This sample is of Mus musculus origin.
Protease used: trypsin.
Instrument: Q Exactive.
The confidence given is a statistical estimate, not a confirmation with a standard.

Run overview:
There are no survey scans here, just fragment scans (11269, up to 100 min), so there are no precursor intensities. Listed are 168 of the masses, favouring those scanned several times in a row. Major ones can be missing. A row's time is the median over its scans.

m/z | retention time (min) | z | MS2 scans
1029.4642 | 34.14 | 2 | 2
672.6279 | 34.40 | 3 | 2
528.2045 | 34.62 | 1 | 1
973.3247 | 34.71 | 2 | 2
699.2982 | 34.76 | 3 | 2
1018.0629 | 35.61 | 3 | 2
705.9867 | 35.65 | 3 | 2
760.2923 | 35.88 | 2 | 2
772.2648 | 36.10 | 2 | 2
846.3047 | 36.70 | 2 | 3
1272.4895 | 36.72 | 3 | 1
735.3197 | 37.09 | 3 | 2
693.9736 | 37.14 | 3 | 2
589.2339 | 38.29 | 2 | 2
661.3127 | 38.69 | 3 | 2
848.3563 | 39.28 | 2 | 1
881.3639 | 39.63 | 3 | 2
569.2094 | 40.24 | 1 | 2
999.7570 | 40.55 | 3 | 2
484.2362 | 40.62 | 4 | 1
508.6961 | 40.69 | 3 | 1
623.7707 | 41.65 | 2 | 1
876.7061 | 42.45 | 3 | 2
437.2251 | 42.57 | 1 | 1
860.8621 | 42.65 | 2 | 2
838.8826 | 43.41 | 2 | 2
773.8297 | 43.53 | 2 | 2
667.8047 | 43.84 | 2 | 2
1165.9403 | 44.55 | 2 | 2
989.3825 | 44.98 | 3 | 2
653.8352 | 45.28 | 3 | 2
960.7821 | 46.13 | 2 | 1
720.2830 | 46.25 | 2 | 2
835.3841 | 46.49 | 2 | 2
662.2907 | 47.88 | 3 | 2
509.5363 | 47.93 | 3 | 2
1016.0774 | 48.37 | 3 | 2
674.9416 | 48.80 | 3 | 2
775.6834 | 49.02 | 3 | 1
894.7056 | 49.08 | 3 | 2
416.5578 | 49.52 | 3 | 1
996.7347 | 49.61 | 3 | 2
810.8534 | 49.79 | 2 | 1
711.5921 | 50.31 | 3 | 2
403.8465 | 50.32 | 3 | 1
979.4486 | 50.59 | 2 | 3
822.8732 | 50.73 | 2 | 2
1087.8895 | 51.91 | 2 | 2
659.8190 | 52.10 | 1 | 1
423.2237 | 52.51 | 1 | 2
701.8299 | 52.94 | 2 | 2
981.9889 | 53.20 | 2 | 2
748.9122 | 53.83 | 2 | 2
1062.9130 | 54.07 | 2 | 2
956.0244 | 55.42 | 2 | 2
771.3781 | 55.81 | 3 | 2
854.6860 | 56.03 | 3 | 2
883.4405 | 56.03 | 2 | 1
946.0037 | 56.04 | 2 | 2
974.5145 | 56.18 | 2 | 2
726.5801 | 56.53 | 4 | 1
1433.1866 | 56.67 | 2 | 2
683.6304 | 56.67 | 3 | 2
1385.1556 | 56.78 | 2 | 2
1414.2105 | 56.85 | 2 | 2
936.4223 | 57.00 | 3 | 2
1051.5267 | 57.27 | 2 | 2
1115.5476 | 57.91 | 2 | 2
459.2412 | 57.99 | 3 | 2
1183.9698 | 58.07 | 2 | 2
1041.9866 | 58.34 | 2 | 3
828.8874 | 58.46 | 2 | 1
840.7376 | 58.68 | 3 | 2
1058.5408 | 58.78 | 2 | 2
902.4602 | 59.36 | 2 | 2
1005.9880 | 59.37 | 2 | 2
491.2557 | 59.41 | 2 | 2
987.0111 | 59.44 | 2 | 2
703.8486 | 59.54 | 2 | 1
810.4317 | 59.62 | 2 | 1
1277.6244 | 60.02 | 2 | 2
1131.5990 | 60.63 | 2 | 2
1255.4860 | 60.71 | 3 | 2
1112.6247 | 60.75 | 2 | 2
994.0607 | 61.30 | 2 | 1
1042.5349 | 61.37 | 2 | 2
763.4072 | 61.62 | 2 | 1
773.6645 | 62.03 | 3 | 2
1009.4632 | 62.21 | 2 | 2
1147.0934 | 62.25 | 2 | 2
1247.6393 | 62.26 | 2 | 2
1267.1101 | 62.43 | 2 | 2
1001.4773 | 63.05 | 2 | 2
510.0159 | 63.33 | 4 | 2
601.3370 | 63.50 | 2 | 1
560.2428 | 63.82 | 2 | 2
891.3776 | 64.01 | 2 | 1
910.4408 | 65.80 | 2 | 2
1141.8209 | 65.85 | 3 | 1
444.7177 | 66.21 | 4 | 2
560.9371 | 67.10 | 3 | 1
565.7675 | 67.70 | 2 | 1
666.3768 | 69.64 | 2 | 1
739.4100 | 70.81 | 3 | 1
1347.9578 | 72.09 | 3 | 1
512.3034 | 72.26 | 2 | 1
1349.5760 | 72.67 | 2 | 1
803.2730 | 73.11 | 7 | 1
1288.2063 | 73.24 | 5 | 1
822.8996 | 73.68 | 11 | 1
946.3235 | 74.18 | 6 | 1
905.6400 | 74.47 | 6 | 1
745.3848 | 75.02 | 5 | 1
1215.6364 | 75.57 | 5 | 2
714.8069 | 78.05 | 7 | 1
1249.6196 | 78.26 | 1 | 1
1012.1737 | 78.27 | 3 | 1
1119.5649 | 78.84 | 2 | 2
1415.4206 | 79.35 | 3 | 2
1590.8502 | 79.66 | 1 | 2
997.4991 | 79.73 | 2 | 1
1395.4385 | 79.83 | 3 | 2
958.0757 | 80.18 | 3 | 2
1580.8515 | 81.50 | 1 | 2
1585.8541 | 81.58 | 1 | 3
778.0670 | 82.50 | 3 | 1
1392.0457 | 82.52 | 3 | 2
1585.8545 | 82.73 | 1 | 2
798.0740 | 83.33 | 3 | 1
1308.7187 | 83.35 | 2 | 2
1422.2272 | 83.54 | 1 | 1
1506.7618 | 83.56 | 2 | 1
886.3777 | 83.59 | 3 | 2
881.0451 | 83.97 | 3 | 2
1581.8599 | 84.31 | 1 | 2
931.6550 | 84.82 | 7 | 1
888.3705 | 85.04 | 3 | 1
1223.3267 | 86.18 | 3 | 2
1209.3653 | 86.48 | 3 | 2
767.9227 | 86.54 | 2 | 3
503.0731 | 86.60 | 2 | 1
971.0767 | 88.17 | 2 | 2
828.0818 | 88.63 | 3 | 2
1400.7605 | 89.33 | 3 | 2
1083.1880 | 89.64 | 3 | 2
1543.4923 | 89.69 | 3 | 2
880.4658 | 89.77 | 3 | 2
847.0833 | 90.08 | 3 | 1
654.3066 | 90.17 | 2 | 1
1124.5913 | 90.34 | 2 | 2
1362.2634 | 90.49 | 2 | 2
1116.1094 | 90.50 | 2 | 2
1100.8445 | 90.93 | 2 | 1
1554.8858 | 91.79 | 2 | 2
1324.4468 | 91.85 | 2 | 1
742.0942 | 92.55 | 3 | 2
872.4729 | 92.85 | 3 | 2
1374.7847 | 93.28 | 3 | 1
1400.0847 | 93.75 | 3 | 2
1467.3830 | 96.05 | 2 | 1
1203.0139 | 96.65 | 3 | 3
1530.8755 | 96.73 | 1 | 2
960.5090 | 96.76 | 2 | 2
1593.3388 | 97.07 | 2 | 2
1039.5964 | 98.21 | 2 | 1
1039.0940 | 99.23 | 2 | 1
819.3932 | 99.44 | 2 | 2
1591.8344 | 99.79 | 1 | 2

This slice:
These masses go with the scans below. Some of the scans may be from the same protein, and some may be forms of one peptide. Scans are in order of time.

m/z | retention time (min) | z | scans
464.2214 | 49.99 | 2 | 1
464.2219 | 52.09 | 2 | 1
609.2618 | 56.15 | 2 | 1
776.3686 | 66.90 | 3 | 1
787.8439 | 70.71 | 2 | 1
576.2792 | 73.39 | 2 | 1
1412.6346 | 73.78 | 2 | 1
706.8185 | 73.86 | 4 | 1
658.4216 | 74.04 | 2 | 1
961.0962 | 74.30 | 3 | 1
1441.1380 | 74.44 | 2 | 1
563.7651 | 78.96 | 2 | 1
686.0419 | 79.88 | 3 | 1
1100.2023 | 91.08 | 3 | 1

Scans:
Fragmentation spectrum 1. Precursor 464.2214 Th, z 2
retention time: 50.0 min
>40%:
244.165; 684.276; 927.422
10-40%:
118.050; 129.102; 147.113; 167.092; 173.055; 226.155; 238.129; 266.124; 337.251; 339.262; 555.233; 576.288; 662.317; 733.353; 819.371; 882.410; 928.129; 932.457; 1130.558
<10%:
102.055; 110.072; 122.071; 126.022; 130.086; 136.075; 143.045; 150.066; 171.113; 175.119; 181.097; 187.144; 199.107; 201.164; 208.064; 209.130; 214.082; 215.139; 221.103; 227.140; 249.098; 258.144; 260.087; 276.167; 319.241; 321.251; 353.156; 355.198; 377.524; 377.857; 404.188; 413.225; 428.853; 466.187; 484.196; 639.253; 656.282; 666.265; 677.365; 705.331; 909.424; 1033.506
Peptide: [Carbamidomethyl]-HASMAEPK
Match probability: 0.55
Runners-up: H[Carbamidomethyl]ASMAEPK (prob. 0.35)
Labelled peaks under the best match: 102.055 is imm. E; 110.072 is imm. H; 129.102 is y1-H2O; 130.086 is y1-NH3; 147.113 is y1; 167.092 is a1; 226.155 is y2-H2O; 227.140 is y2-NH3; 238.129 is a2; 244.165 is y2; 266.124 is b2; 353.156 is b3; 355.198 is y3-H2O; 466.187 is b4-H2O; 484.196 is b4; 555.233 is b5; 656.282 is a6; 662.317 is y6; 666.265 is b6-H2O; 684.276 is b6; 733.353 is y7

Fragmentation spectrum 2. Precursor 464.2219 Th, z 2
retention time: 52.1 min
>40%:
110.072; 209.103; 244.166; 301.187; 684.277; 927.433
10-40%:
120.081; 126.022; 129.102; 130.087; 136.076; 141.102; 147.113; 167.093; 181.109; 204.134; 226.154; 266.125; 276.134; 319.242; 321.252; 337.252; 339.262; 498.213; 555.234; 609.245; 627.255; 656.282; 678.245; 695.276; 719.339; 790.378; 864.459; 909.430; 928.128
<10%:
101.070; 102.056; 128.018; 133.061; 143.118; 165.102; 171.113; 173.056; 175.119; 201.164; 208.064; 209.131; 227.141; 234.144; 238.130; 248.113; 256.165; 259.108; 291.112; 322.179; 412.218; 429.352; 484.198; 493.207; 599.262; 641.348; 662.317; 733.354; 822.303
Peptide: [Carbamidomethyl]-HASMAEPK
Match probability: 0.30
Runners-up: H[Carbamidomethyl]ASMAEPK (prob. 0.30); HASM[Carbamidomethyl]AEPK (prob. 0.05); HASMAE[Carbamidomethyl]PK (prob. 0.05)
Labelled peaks under the best match: 102.056 is imm. E; 110.072 is imm. H; 129.102 is y1-H2O; 130.087 is y1-NH3; 147.113 is y1; 167.093 is a1; 226.154 is y2-H2O; 227.141 is y2-NH3; 238.130 is a2; 244.166 is y2; 248.113 is b2-H2O; 266.125 is b2; 484.198 is b4; 555.234 is b5; 656.282 is a6; 662.317 is y6; 684.277 is b6; 733.354 is y7; 927.433 is parent

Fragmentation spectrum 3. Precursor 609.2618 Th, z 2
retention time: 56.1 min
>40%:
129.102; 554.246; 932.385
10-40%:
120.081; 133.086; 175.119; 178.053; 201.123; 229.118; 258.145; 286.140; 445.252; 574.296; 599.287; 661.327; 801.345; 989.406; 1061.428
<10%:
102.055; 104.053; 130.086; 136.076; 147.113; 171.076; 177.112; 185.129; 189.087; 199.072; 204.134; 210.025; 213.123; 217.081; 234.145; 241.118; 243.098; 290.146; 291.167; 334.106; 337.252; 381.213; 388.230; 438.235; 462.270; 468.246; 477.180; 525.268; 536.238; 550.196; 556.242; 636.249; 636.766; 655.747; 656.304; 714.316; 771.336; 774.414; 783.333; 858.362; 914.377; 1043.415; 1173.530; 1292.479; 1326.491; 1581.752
Peptide: [Carbamidomethyl]-VEMSDMSFSK
Match probability: 0.75
Labelled peaks: 102.055 is imm. E; 104.053 is imm. M; 120.081 is imm. F; 129.102 is a1; 130.086 is y1-NH3; 147.113 is y1; 234.145 is y2; 258.145 is a2; 286.140 is b2; 334.106 is MSD internal; 381.213 is y3; 468.246 is y4; 599.287 is y5; 714.316 is y6; 783.333 is y7-H2O; 801.345 is y7; 914.377 is y8-H2O; 932.385 is y8; 1043.415 is y9-H2O; 1061.428 is y9

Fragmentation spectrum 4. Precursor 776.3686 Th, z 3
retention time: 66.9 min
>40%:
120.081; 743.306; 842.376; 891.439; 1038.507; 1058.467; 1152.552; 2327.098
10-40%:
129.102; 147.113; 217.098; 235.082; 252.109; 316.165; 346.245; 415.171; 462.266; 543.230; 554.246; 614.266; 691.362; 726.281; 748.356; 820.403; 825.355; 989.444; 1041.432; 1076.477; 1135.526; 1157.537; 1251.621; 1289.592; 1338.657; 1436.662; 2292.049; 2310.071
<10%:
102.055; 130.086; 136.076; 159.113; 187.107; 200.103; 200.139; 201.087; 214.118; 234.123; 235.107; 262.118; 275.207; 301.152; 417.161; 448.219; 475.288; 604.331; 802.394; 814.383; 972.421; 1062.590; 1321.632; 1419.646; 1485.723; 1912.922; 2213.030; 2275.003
Peptide: NHYQAEVFSVNFAESEEAKK
Match probability: 0.99
Labelled peaks: 102.055 is imm. E; 120.081 is imm. F; 129.102 is y1-H2O; 130.086 is y1-NH3; 136.076 is imm. Y; 147.113 is y1; 159.113 is SV-CO internal; 187.107 is SV internal; 200.103 is QA internal; 200.139 is AK internal; 201.087 is AE internal; 214.118 is VN internal; 217.098 is FS-H2O internal; 234.123 is NF-CO internal; 235.082 is b2-NH3; 235.107 is FS internal; 252.109 is b2; 262.118 is NF internal; 275.207 is y2; 301.152 is SVN internal; 346.245 is y3; 415.171 is b3; 417.161 is AESE internal; 448.219 is FSVN internal; 475.288 is y4; 543.230 is b4; 604.331 is y5; 614.266 is b5; 691.362 is y6; 726.281 is b6-NH3; 743.306 is b6; 802.394 is y7-H2O; 814.383 is a7; 820.403 is y7; 825.355 is b7-NH3; 842.376 is b7; 891.439 is y8; 972.421 is b8-NH3; 989.444 is b8; 1038.507 is y9; 1058.467 is b9-H2O; 1076.477 is b9; 1135.526 is y10-NH3; 1152.552 is y10; 1157.537 is b10-H2O; 1251.621 is y11; 1289.592 is b11; 1321.632 is y12-NH3; 1338.657 is y12; 1419.646 is b12-NH3; 1436.662 is b12; 1485.723 is y13; 1912.922 is y17; 2213.030 is y19; 2327.098 is parent

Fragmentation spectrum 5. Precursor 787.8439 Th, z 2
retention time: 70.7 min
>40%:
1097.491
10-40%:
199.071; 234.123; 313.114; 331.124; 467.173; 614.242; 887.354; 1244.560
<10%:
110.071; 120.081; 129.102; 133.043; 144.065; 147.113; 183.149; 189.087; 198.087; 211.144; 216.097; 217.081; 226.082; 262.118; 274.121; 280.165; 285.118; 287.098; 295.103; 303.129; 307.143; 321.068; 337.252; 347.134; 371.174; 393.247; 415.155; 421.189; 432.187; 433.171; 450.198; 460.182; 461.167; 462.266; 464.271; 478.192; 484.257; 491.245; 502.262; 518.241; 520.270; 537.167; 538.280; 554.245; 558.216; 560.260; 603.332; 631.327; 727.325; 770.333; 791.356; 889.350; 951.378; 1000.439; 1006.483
Peptide: DTNFPIC[Carbamidomethyl]IFC[Carbamidomethyl]C[Carbamidomethyl]K
Match probability: 0.99
Labelled peaks: 120.081 is imm. F; 129.102 is y1-H2O; 133.043 is imm. C(cam); 147.113 is y1; 183.149 is PI-CO internal; 189.087 is a2; 198.087 is TN-H2O internal; 199.071 is b2-H2O; 211.144 is PI internal; 216.097 is TN internal; 217.081 is b2; 234.123 is NF-CO internal; 262.118 is NF internal; 274.121 is IC[Carbamidomethyl] internal; 303.129 is a3; 307.143 is y2; 313.114 is b3-H2O; 321.068 is C[Carbamidomethyl]C[Carbamidomethyl] internal; 331.124 is b3; 371.174 is PIC[Carbamidomethyl] internal; 421.189 is C[Carbamidomethyl]IF internal; 450.198 is a4; 460.182 is b4-H2O; 461.167 is b4-NH3; 467.173 is y3; 478.192 is b4; 484.257 is PIC[Carbamidomethyl]I internal; 518.241 is FPIC[Carbamidomethyl] internal; 558.216 is b5-NH3; 614.242 is y4; 631.327 is PIC[Carbamidomethyl]IF internal; 727.325 is y5; 791.356 is PIC[Carbamidomethyl]IFC[Carbamidomethyl] internal; 887.354 is y6; 1000.439 is y7; 1097.491 is y8; 1244.560 is y9

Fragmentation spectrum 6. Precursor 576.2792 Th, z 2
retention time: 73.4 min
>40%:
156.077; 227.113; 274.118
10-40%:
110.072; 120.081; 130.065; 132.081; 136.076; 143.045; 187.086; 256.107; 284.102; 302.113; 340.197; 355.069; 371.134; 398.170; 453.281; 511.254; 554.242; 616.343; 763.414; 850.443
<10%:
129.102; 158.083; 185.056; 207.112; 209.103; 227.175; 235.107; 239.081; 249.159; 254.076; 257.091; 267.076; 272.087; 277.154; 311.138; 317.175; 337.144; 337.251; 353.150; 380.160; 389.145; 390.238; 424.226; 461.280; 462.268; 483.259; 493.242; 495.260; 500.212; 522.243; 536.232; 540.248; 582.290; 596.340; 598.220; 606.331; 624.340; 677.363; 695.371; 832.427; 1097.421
Peptide: DWSFYILAH
Match probability: 0.99
Labelled peaks: 110.072 is imm. H; 120.081 is imm. F; 136.076 is imm. Y; 156.077 is y1; 207.112 is SF-CO internal; 209.103 is y2-H2O; 227.113 is y2; 227.175 is IL internal; 235.107 is SF internal; 249.159 is YI-CO internal; 274.118 is a2; 277.154 is YI internal; 284.102 is b2-H2O; 302.113 is b2; 311.138 is FY internal; 340.197 is y3; 371.134 is b3-H2O; 380.160 is SFY-H2O internal; 389.145 is b3; 390.238 is YIL internal; 398.170 is SFY internal; 453.281 is y4; 511.254 is SFYI internal; 616.343 is y5; 763.414 is y6; 832.427 is y7-H2O; 850.443 is y7

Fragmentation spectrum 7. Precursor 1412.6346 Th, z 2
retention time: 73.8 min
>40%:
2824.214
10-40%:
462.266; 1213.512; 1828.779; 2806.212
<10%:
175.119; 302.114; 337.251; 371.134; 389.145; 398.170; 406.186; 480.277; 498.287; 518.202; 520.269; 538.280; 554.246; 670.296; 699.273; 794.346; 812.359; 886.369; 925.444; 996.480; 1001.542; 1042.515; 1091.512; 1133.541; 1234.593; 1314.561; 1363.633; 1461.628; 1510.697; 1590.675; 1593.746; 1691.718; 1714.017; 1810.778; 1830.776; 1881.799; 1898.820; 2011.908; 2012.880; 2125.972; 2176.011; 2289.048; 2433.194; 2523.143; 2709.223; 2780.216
Relative to scan 6, this peptide measures about 1672.71 Da heavier. Shared peaks include scan 6's b2 and b3. Shifted by that mass: that scan's y1 to 1828.779 (y15 here), y3 to 2012.880 (y17 here), y4 to 2125.972 (y18 here), y5 to 2289.048 (y19 here), y7 to 2523.143 (y21 here).
Peptide: DWSFYILAHTEFTPTETDTYAC[Carbamidomethyl]R
Match probability: 0.99
Labelled peaks: 175.119 is y1; 302.114 is b2; 371.134 is b3-H2O; 389.145 is b3; 398.170 is SFY internal; 406.186 is y3; 518.202 is b4-H2O; 670.296 is y5; 699.273 is b5; 794.346 is b6-H2O; 812.359 is b6; 886.369 is y7; 925.444 is b7; 996.480 is b8; 1133.541 is b9; 1213.512 is y10; 1234.593 is b10; 1314.561 is y11; 1363.633 is b11; 1461.628 is y12; 1510.697 is b12; 1590.675 is y13; 1593.746 is b13-H2O; 1691.718 is y14; 1810.778 is y15-H2O; 1828.779 is y15; 1881.799 is y16-H2O; 2012.880 is y17; 2125.972 is y18; 2289.048 is y19; 2523.143 is y21; 2709.223 is y22

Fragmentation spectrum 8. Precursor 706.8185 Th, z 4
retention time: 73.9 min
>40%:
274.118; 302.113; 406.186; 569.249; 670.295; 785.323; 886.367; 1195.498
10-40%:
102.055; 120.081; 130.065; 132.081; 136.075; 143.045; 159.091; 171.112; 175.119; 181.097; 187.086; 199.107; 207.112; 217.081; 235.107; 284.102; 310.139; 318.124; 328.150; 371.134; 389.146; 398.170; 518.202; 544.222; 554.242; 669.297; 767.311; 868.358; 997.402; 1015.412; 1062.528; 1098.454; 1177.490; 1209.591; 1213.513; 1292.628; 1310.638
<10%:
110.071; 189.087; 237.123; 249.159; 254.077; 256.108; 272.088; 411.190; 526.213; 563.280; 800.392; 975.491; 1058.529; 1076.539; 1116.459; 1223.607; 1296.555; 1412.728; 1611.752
The same neutral mass as scan 7, in a different charge state and at about the same time. The peaks in common include that scan's b2, b3, y1, y3, y5, y7 and y10.
Peptide: DWSFYILAHTEFTPTETDTYAC[Carbamidomethyl]R
Match probability: 0.99
Labelled peaks: 102.055 is imm. E; 110.071 is imm. H; 120.081 is imm. F; 136.075 is imm. Y; 159.091 is imm. W; 171.112 is TP-CO internal; 175.119 is y1; 181.097 is TP-H2O internal; 189.087 is TD-CO internal; 199.107 is TP internal; 207.112 is SF-CO internal; 217.081 is TD internal; 235.107 is SF internal; 274.118 is a2; 284.102 is b2-H2O; 302.113 is b2; 310.139 is PTE-H2O internal; 318.124 is y2-NH3; 328.150 is PTE internal; 371.134 is b3-H2O; 389.146 is b3; 398.170 is SFY internal; 406.186 is y3; 518.202 is b4-H2O; 544.222 is PTETD internal; 569.249 is y4; 670.295 is y5; 767.311 is y6-H2O; 785.323 is y6; 868.358 is y7-H2O; 886.367 is y7; 997.402 is y8-H2O; 1015.412 is y8; 1098.454 is y9-H2O; 1116.459 is y9; 1195.498 is y10-H2O; 1213.513 is y10; 1296.555 is y11-H2O; 1611.752 is b13

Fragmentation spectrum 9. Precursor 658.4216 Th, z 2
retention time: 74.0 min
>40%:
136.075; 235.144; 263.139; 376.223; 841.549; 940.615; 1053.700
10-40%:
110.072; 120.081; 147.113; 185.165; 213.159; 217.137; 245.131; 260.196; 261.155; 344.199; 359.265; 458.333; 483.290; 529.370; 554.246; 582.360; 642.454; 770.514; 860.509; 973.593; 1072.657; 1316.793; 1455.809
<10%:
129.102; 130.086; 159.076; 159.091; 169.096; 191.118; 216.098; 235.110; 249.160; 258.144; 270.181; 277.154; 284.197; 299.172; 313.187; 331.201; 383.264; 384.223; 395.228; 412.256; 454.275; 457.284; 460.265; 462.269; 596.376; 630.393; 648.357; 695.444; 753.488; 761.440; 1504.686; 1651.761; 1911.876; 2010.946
Peptide: VYLVAQLAVVLK
Match probability: 0.99
Labelled peaks: 129.102 is y1-H2O; 130.086 is y1-NH3; 136.075 is imm. Y; 147.113 is y1; 185.165 is LV-CO internal; 213.159 is LV internal; 235.144 is a2; 245.131 is b2-H2O; 249.160 is YL-CO internal; 260.196 is y2; 263.139 is b2; 270.181 is AVV internal; 277.154 is YL internal; 284.197 is LVA internal; 299.172 is VAQ internal; 313.187 is AQL internal; 359.265 is y3; 376.223 is b3; 383.264 is LAVV internal; 384.223 is AQLA internal; 412.256 is LVAQ internal; 457.284 is b4-H2O; 458.333 is y4; 529.370 is y5; 642.454 is y6; 753.488 is y7-NH3; 770.514 is y7; 841.549 is y8; 940.615 is y9; 1053.700 is y10

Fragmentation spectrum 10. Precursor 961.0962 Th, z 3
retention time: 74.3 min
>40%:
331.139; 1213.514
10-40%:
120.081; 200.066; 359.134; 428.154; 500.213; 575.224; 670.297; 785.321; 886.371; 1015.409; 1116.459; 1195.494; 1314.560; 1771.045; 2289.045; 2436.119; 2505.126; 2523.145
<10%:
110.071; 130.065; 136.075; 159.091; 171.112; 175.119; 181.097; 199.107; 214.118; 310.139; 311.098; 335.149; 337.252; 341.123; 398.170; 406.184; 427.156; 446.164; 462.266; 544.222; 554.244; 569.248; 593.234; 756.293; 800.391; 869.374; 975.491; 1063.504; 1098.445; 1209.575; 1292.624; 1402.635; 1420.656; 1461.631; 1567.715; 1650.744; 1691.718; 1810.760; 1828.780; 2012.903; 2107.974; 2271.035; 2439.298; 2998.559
Against scan 7, this peptide measures about 57.01 Da heavier. The peaks in common include scan 7's y10, y11, y12, y14, y15, y17, y19 and y21. Shifted by that mass: scan 7's b2 to 359.134, b3 to 446.164, b5 to 756.293, b6 to 869.374, b11 to 1420.656.
Peptide: [Carbamidomethyl]-DWSFYILAHTEFTPTETDTYAC[Carbamidomethyl]R
Match probability: 0.60
Runners-up: D[Carbamidomethyl]WSFYILAHTEFTPTETDTYAC[Carbamidomethyl]R (prob. 0.15)
Labelled peaks under the best match: 110.071 is imm. H; 120.081 is imm. F; 136.075 is imm. Y; 159.091 is imm. W; 171.112 is TP-CO internal; 175.119 is y1; 181.097 is TP-H2O internal; 199.107 is TP internal; 331.139 is a2; 335.149 is y2; 341.123 is b2-H2O; 359.134 is b2; 398.170 is SFY internal; 406.184 is y3; 428.154 is b3-H2O; 446.164 is b3; 544.222 is PTETD internal; 569.248 is y4; 575.224 is b4-H2O; 593.234 is b4; 670.297 is y5; 756.293 is b5; 785.321 is y6; 869.374 is b6; 886.371 is y7; 1015.409 is y8; 1063.504 is y18^2; 1098.445 is y9-H2O; 1116.459 is y9; 1195.494 is y10-H2O; 1213.514 is y10; 1314.560 is y11; 1402.635 is b11-H2O; 1420.656 is b11; 1461.631 is y12; 1567.715 is b12; 1650.744 is b13-H2O; 1691.718 is y14; 1810.760 is y15-H2O; 1828.780 is y15; 2012.903 is y17; 2107.974 is y18-H2O; 2271.035 is y19-H2O; 2289.045 is y19; 2436.119 is y20; 2505.126 is y21-H2O; 2523.145 is y21

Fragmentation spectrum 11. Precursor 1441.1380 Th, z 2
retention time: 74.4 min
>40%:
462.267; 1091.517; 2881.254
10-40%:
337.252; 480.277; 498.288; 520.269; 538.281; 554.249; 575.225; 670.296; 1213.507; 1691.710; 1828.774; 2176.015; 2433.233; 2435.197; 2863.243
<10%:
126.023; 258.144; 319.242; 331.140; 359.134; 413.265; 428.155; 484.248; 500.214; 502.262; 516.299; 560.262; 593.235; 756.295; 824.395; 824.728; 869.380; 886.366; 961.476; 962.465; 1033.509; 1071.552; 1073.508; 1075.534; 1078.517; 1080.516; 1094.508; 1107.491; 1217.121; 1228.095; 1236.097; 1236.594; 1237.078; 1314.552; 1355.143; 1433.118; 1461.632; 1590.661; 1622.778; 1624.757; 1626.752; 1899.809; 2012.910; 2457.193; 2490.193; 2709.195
Peptide: [Carbamidomethyl]-DWSFYILAHTEFTPTETDTYAC[Carbamidomethyl]R
Match probability: 0.45
Runners-up: D[Carbamidomethyl]WSFYILAHTEFTPTETDTYAC[Carbamidomethyl]R (prob. 0.40)
Labelled peaks under the best match: 331.140 is a2; 359.134 is b2; 428.155 is b3-H2O; 575.225 is b4-H2O; 593.235 is b4; 670.296 is y5; 756.295 is b5; 869.380 is b6; 886.366 is y7; 1213.507 is y10; 1314.552 is y11; 1461.632 is y12; 1590.661 is y13; 1691.710 is y14; 1828.774 is y15; 1899.809 is y16; 2012.910 is y17; 2709.195 is y22; 2881.254 is parent

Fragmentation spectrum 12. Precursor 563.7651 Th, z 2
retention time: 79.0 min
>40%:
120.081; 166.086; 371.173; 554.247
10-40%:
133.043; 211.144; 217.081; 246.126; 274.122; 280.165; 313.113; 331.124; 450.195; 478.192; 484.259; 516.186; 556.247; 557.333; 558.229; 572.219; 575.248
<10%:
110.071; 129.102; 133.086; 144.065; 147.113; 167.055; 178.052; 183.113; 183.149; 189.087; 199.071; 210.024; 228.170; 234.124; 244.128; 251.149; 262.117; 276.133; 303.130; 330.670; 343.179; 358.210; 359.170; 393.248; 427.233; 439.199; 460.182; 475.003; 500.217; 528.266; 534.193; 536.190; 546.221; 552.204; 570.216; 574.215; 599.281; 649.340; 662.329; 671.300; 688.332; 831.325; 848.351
Relative to scan 5, the neutral mass is about 448.16 Da lighter. The peaks in common include that scan's b2, b3 and b4. Moved by the same mass: that scan's y4 to 166.086 (y1 here), y6 to 439.199 (y3 here), y8 to 649.340 (y5 here).
Peptide: DTNFPIC[Carbamidomethyl]IF
Match probability: 0.99
Labelled peaks: 120.081 is imm. F; 133.043 is imm. C(cam); 166.086 is y1; 189.087 is a2; 199.071 is b2-H2O; 217.081 is b2; 303.130 is a3; 313.113 is b3-H2O; 331.124 is b3; 358.210 is FPI internal; 359.170 is NFP internal; 371.173 is PIC[Carbamidomethyl] internal; 439.199 is y3; 450.195 is a4; 460.182 is b4-H2O; 478.192 is b4; 484.259 is PIC[Carbamidomethyl]I internal; 558.229 is b5-NH3; 575.248 is b5; 649.340 is y5; 671.300 is b6-NH3; 688.332 is b6; 831.325 is b7-NH3; 848.351 is b7

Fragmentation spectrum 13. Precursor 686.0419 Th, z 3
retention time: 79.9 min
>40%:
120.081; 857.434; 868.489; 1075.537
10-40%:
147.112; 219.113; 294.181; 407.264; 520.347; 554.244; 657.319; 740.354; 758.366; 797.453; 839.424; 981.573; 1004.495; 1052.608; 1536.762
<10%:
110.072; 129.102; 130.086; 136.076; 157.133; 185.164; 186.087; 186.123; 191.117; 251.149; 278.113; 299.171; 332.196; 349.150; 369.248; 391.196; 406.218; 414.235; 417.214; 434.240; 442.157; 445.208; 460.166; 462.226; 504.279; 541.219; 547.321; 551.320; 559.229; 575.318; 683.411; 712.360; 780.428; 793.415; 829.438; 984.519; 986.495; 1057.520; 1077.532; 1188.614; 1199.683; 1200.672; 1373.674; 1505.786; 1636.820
Peptide: [Carbamidomethyl]-KLDQDTVFALANYILFK
Match probability: 0.60
Runners-up: K[Carbamidomethyl]LDQDTVFALANYILFK (prob. 0.25)
Labelled peaks under the best match: 120.081 is imm. F; 129.102 is y1-H2O; 130.086 is y1-NH3; 136.076 is imm. Y; 147.112 is y1; 186.087 is AN internal; 186.123 is b1; 191.117 is FA-CO internal; 219.113 is FA internal; 278.113 is NY internal; 294.181 is y2; 299.171 is LAN internal; 332.196 is FAL internal; 349.150 is ANY internal; 391.196 is NYI internal; 407.264 is y3; 414.235 is b3; 460.166 is DQDT internal; 504.279 is NYIL internal; 520.347 is y4; 657.319 is b5; 683.411 is y5; 740.354 is b6-H2O; 758.366 is b6; 780.428 is y6-NH3; 797.453 is y6; 829.438 is a7; 839.424 is b7-H2O; 857.434 is b7; 868.489 is y7; 981.573 is y8; 986.495 is b8-H2O; 1004.495 is b8; 1052.608 is y9; 1057.520 is b9-H2O; 1075.537 is b9; 1188.614 is b10; 1199.683 is y10; 1536.762 is b13

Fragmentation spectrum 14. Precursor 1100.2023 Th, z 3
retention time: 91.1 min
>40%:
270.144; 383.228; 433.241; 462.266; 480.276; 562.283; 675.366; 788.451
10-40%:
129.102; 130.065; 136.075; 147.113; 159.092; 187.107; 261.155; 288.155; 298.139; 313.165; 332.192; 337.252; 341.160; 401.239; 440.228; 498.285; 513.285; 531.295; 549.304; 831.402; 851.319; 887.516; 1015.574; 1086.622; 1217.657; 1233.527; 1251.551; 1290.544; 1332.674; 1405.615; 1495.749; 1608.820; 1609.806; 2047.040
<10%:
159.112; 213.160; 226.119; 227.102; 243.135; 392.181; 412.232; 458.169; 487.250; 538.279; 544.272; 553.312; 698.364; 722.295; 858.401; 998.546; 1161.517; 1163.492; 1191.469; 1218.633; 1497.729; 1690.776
Peptide: SVTLPEAC[Carbamidomethyl]TYEPGWVLYDMAQVLLETANK
Match probability: 0.99
Labelled peaks: 129.102 is y1-H2O; 136.075 is imm. Y; 147.113 is y1; 159.092 is imm. W; 159.112 is a2; 187.107 is b2; 213.160 is VL internal; 227.102 is PE internal; 243.135 is LE internal; 261.155 is y2; 270.144 is b3-H2O; 288.155 is b3; 298.139 is PEA internal; 332.192 is y3; 341.160 is PGW internal; 383.228 is b4-H2O; 392.181 is LYD internal; 401.239 is b4; 433.241 is y4; 440.228 is PGWV internal; 458.169 is PEAC[Carbamidomethyl] internal; 480.276 is b5-H2O; 498.285 is b5; 544.272 is y5-H2O; 553.312 is PGWVL internal; 562.283 is y5; 675.366 is y6; 698.364 is b7; 788.451 is y7; 858.401 is b8; 887.516 is y8; 998.546 is y9-NH3; 1015.574 is y9; 1086.622 is y10; 1217.657 is y11; 1233.527 is b11-H2O; 1251.551 is b11; 1332.674 is y12; 1405.615 is b13; 1495.749 is y13; 1497.729 is y26-NH3^2; 1608.820 is y14; 1690.776 is b15

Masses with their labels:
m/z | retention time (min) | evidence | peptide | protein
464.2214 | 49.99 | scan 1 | [Carbamidomethyl]-HASMAEPK (site uncertain) | B2m
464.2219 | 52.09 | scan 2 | [Carbamidomethyl]-HASMAEPK (only a guess) | B2m, if the peptide is right
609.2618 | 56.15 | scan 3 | [Carbamidomethyl]-VEMSDMSFSK (uncertain) | B2m, if the peptide is right
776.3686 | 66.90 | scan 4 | NHYQAEVFSVNFAESEEAKK | Serpina1a (or a close relative)
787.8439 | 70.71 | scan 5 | DTNFPIC[Carbamidomethyl]IFC[Carbamidomethyl]C[Carbamidomethyl]K | Hamp
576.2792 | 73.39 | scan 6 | DWSFYILAH | B2m
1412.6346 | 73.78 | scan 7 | DWSFYILAHTEFTPTETDTYAC[Carbamidomethyl]R | B2m
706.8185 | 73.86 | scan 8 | DWSFYILAHTEFTPTETDTYAC[Carbamidomethyl]R | B2m
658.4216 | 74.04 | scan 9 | VYLVAQLAVVLK | Apon
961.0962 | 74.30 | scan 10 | [Carbamidomethyl]-DWSFYILAHTEFTPTETDTYAC[Carbamidomethyl]R (uncertain) | B2m, if the peptide is right
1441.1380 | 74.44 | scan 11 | [Carbamidomethyl]-DWSFYILAHTEFTPTETDTYAC[Carbamidomethyl]R (site uncertain) | B2m
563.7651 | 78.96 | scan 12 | DTNFPIC[Carbamidomethyl]IF | Hamp
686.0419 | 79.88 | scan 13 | [Carbamidomethyl]-KLDQDTVFALANYILFK (site uncertain) | Serpina1a (or a close relative)
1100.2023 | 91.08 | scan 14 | SVTLPEAC[Carbamidomethyl]TYEPGWVLYDMAQVLLETANK | Apon

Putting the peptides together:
- Scans 1, 6, 7, 8 and 11: 3 peptides of Beta-2-microglobulin (B2m, P01887). These scans cover residues 79-101 and 104-111 of its 119 residues. Scans 2, 3 and 10 may belong here too.
- Scans 4 and 13: 2 peptides of Alpha-1-antitrypsin 1-1 (Serpina1a, P07758). These scans cover residues 154-173 and 193-209 of its 413 residues. Each could also come from a close relative.
- Scans 5 and 12: 2 peptides of Hepcidin (Hamp, Q9EQ21). These scans cover residues 59-70 of its 83 residues.
- Scans 9 and 14: 2 peptides of Apolipoprotein N (Apon, G3X9D6). These scans cover residues 143-171 and 224-235 of its 251 residues.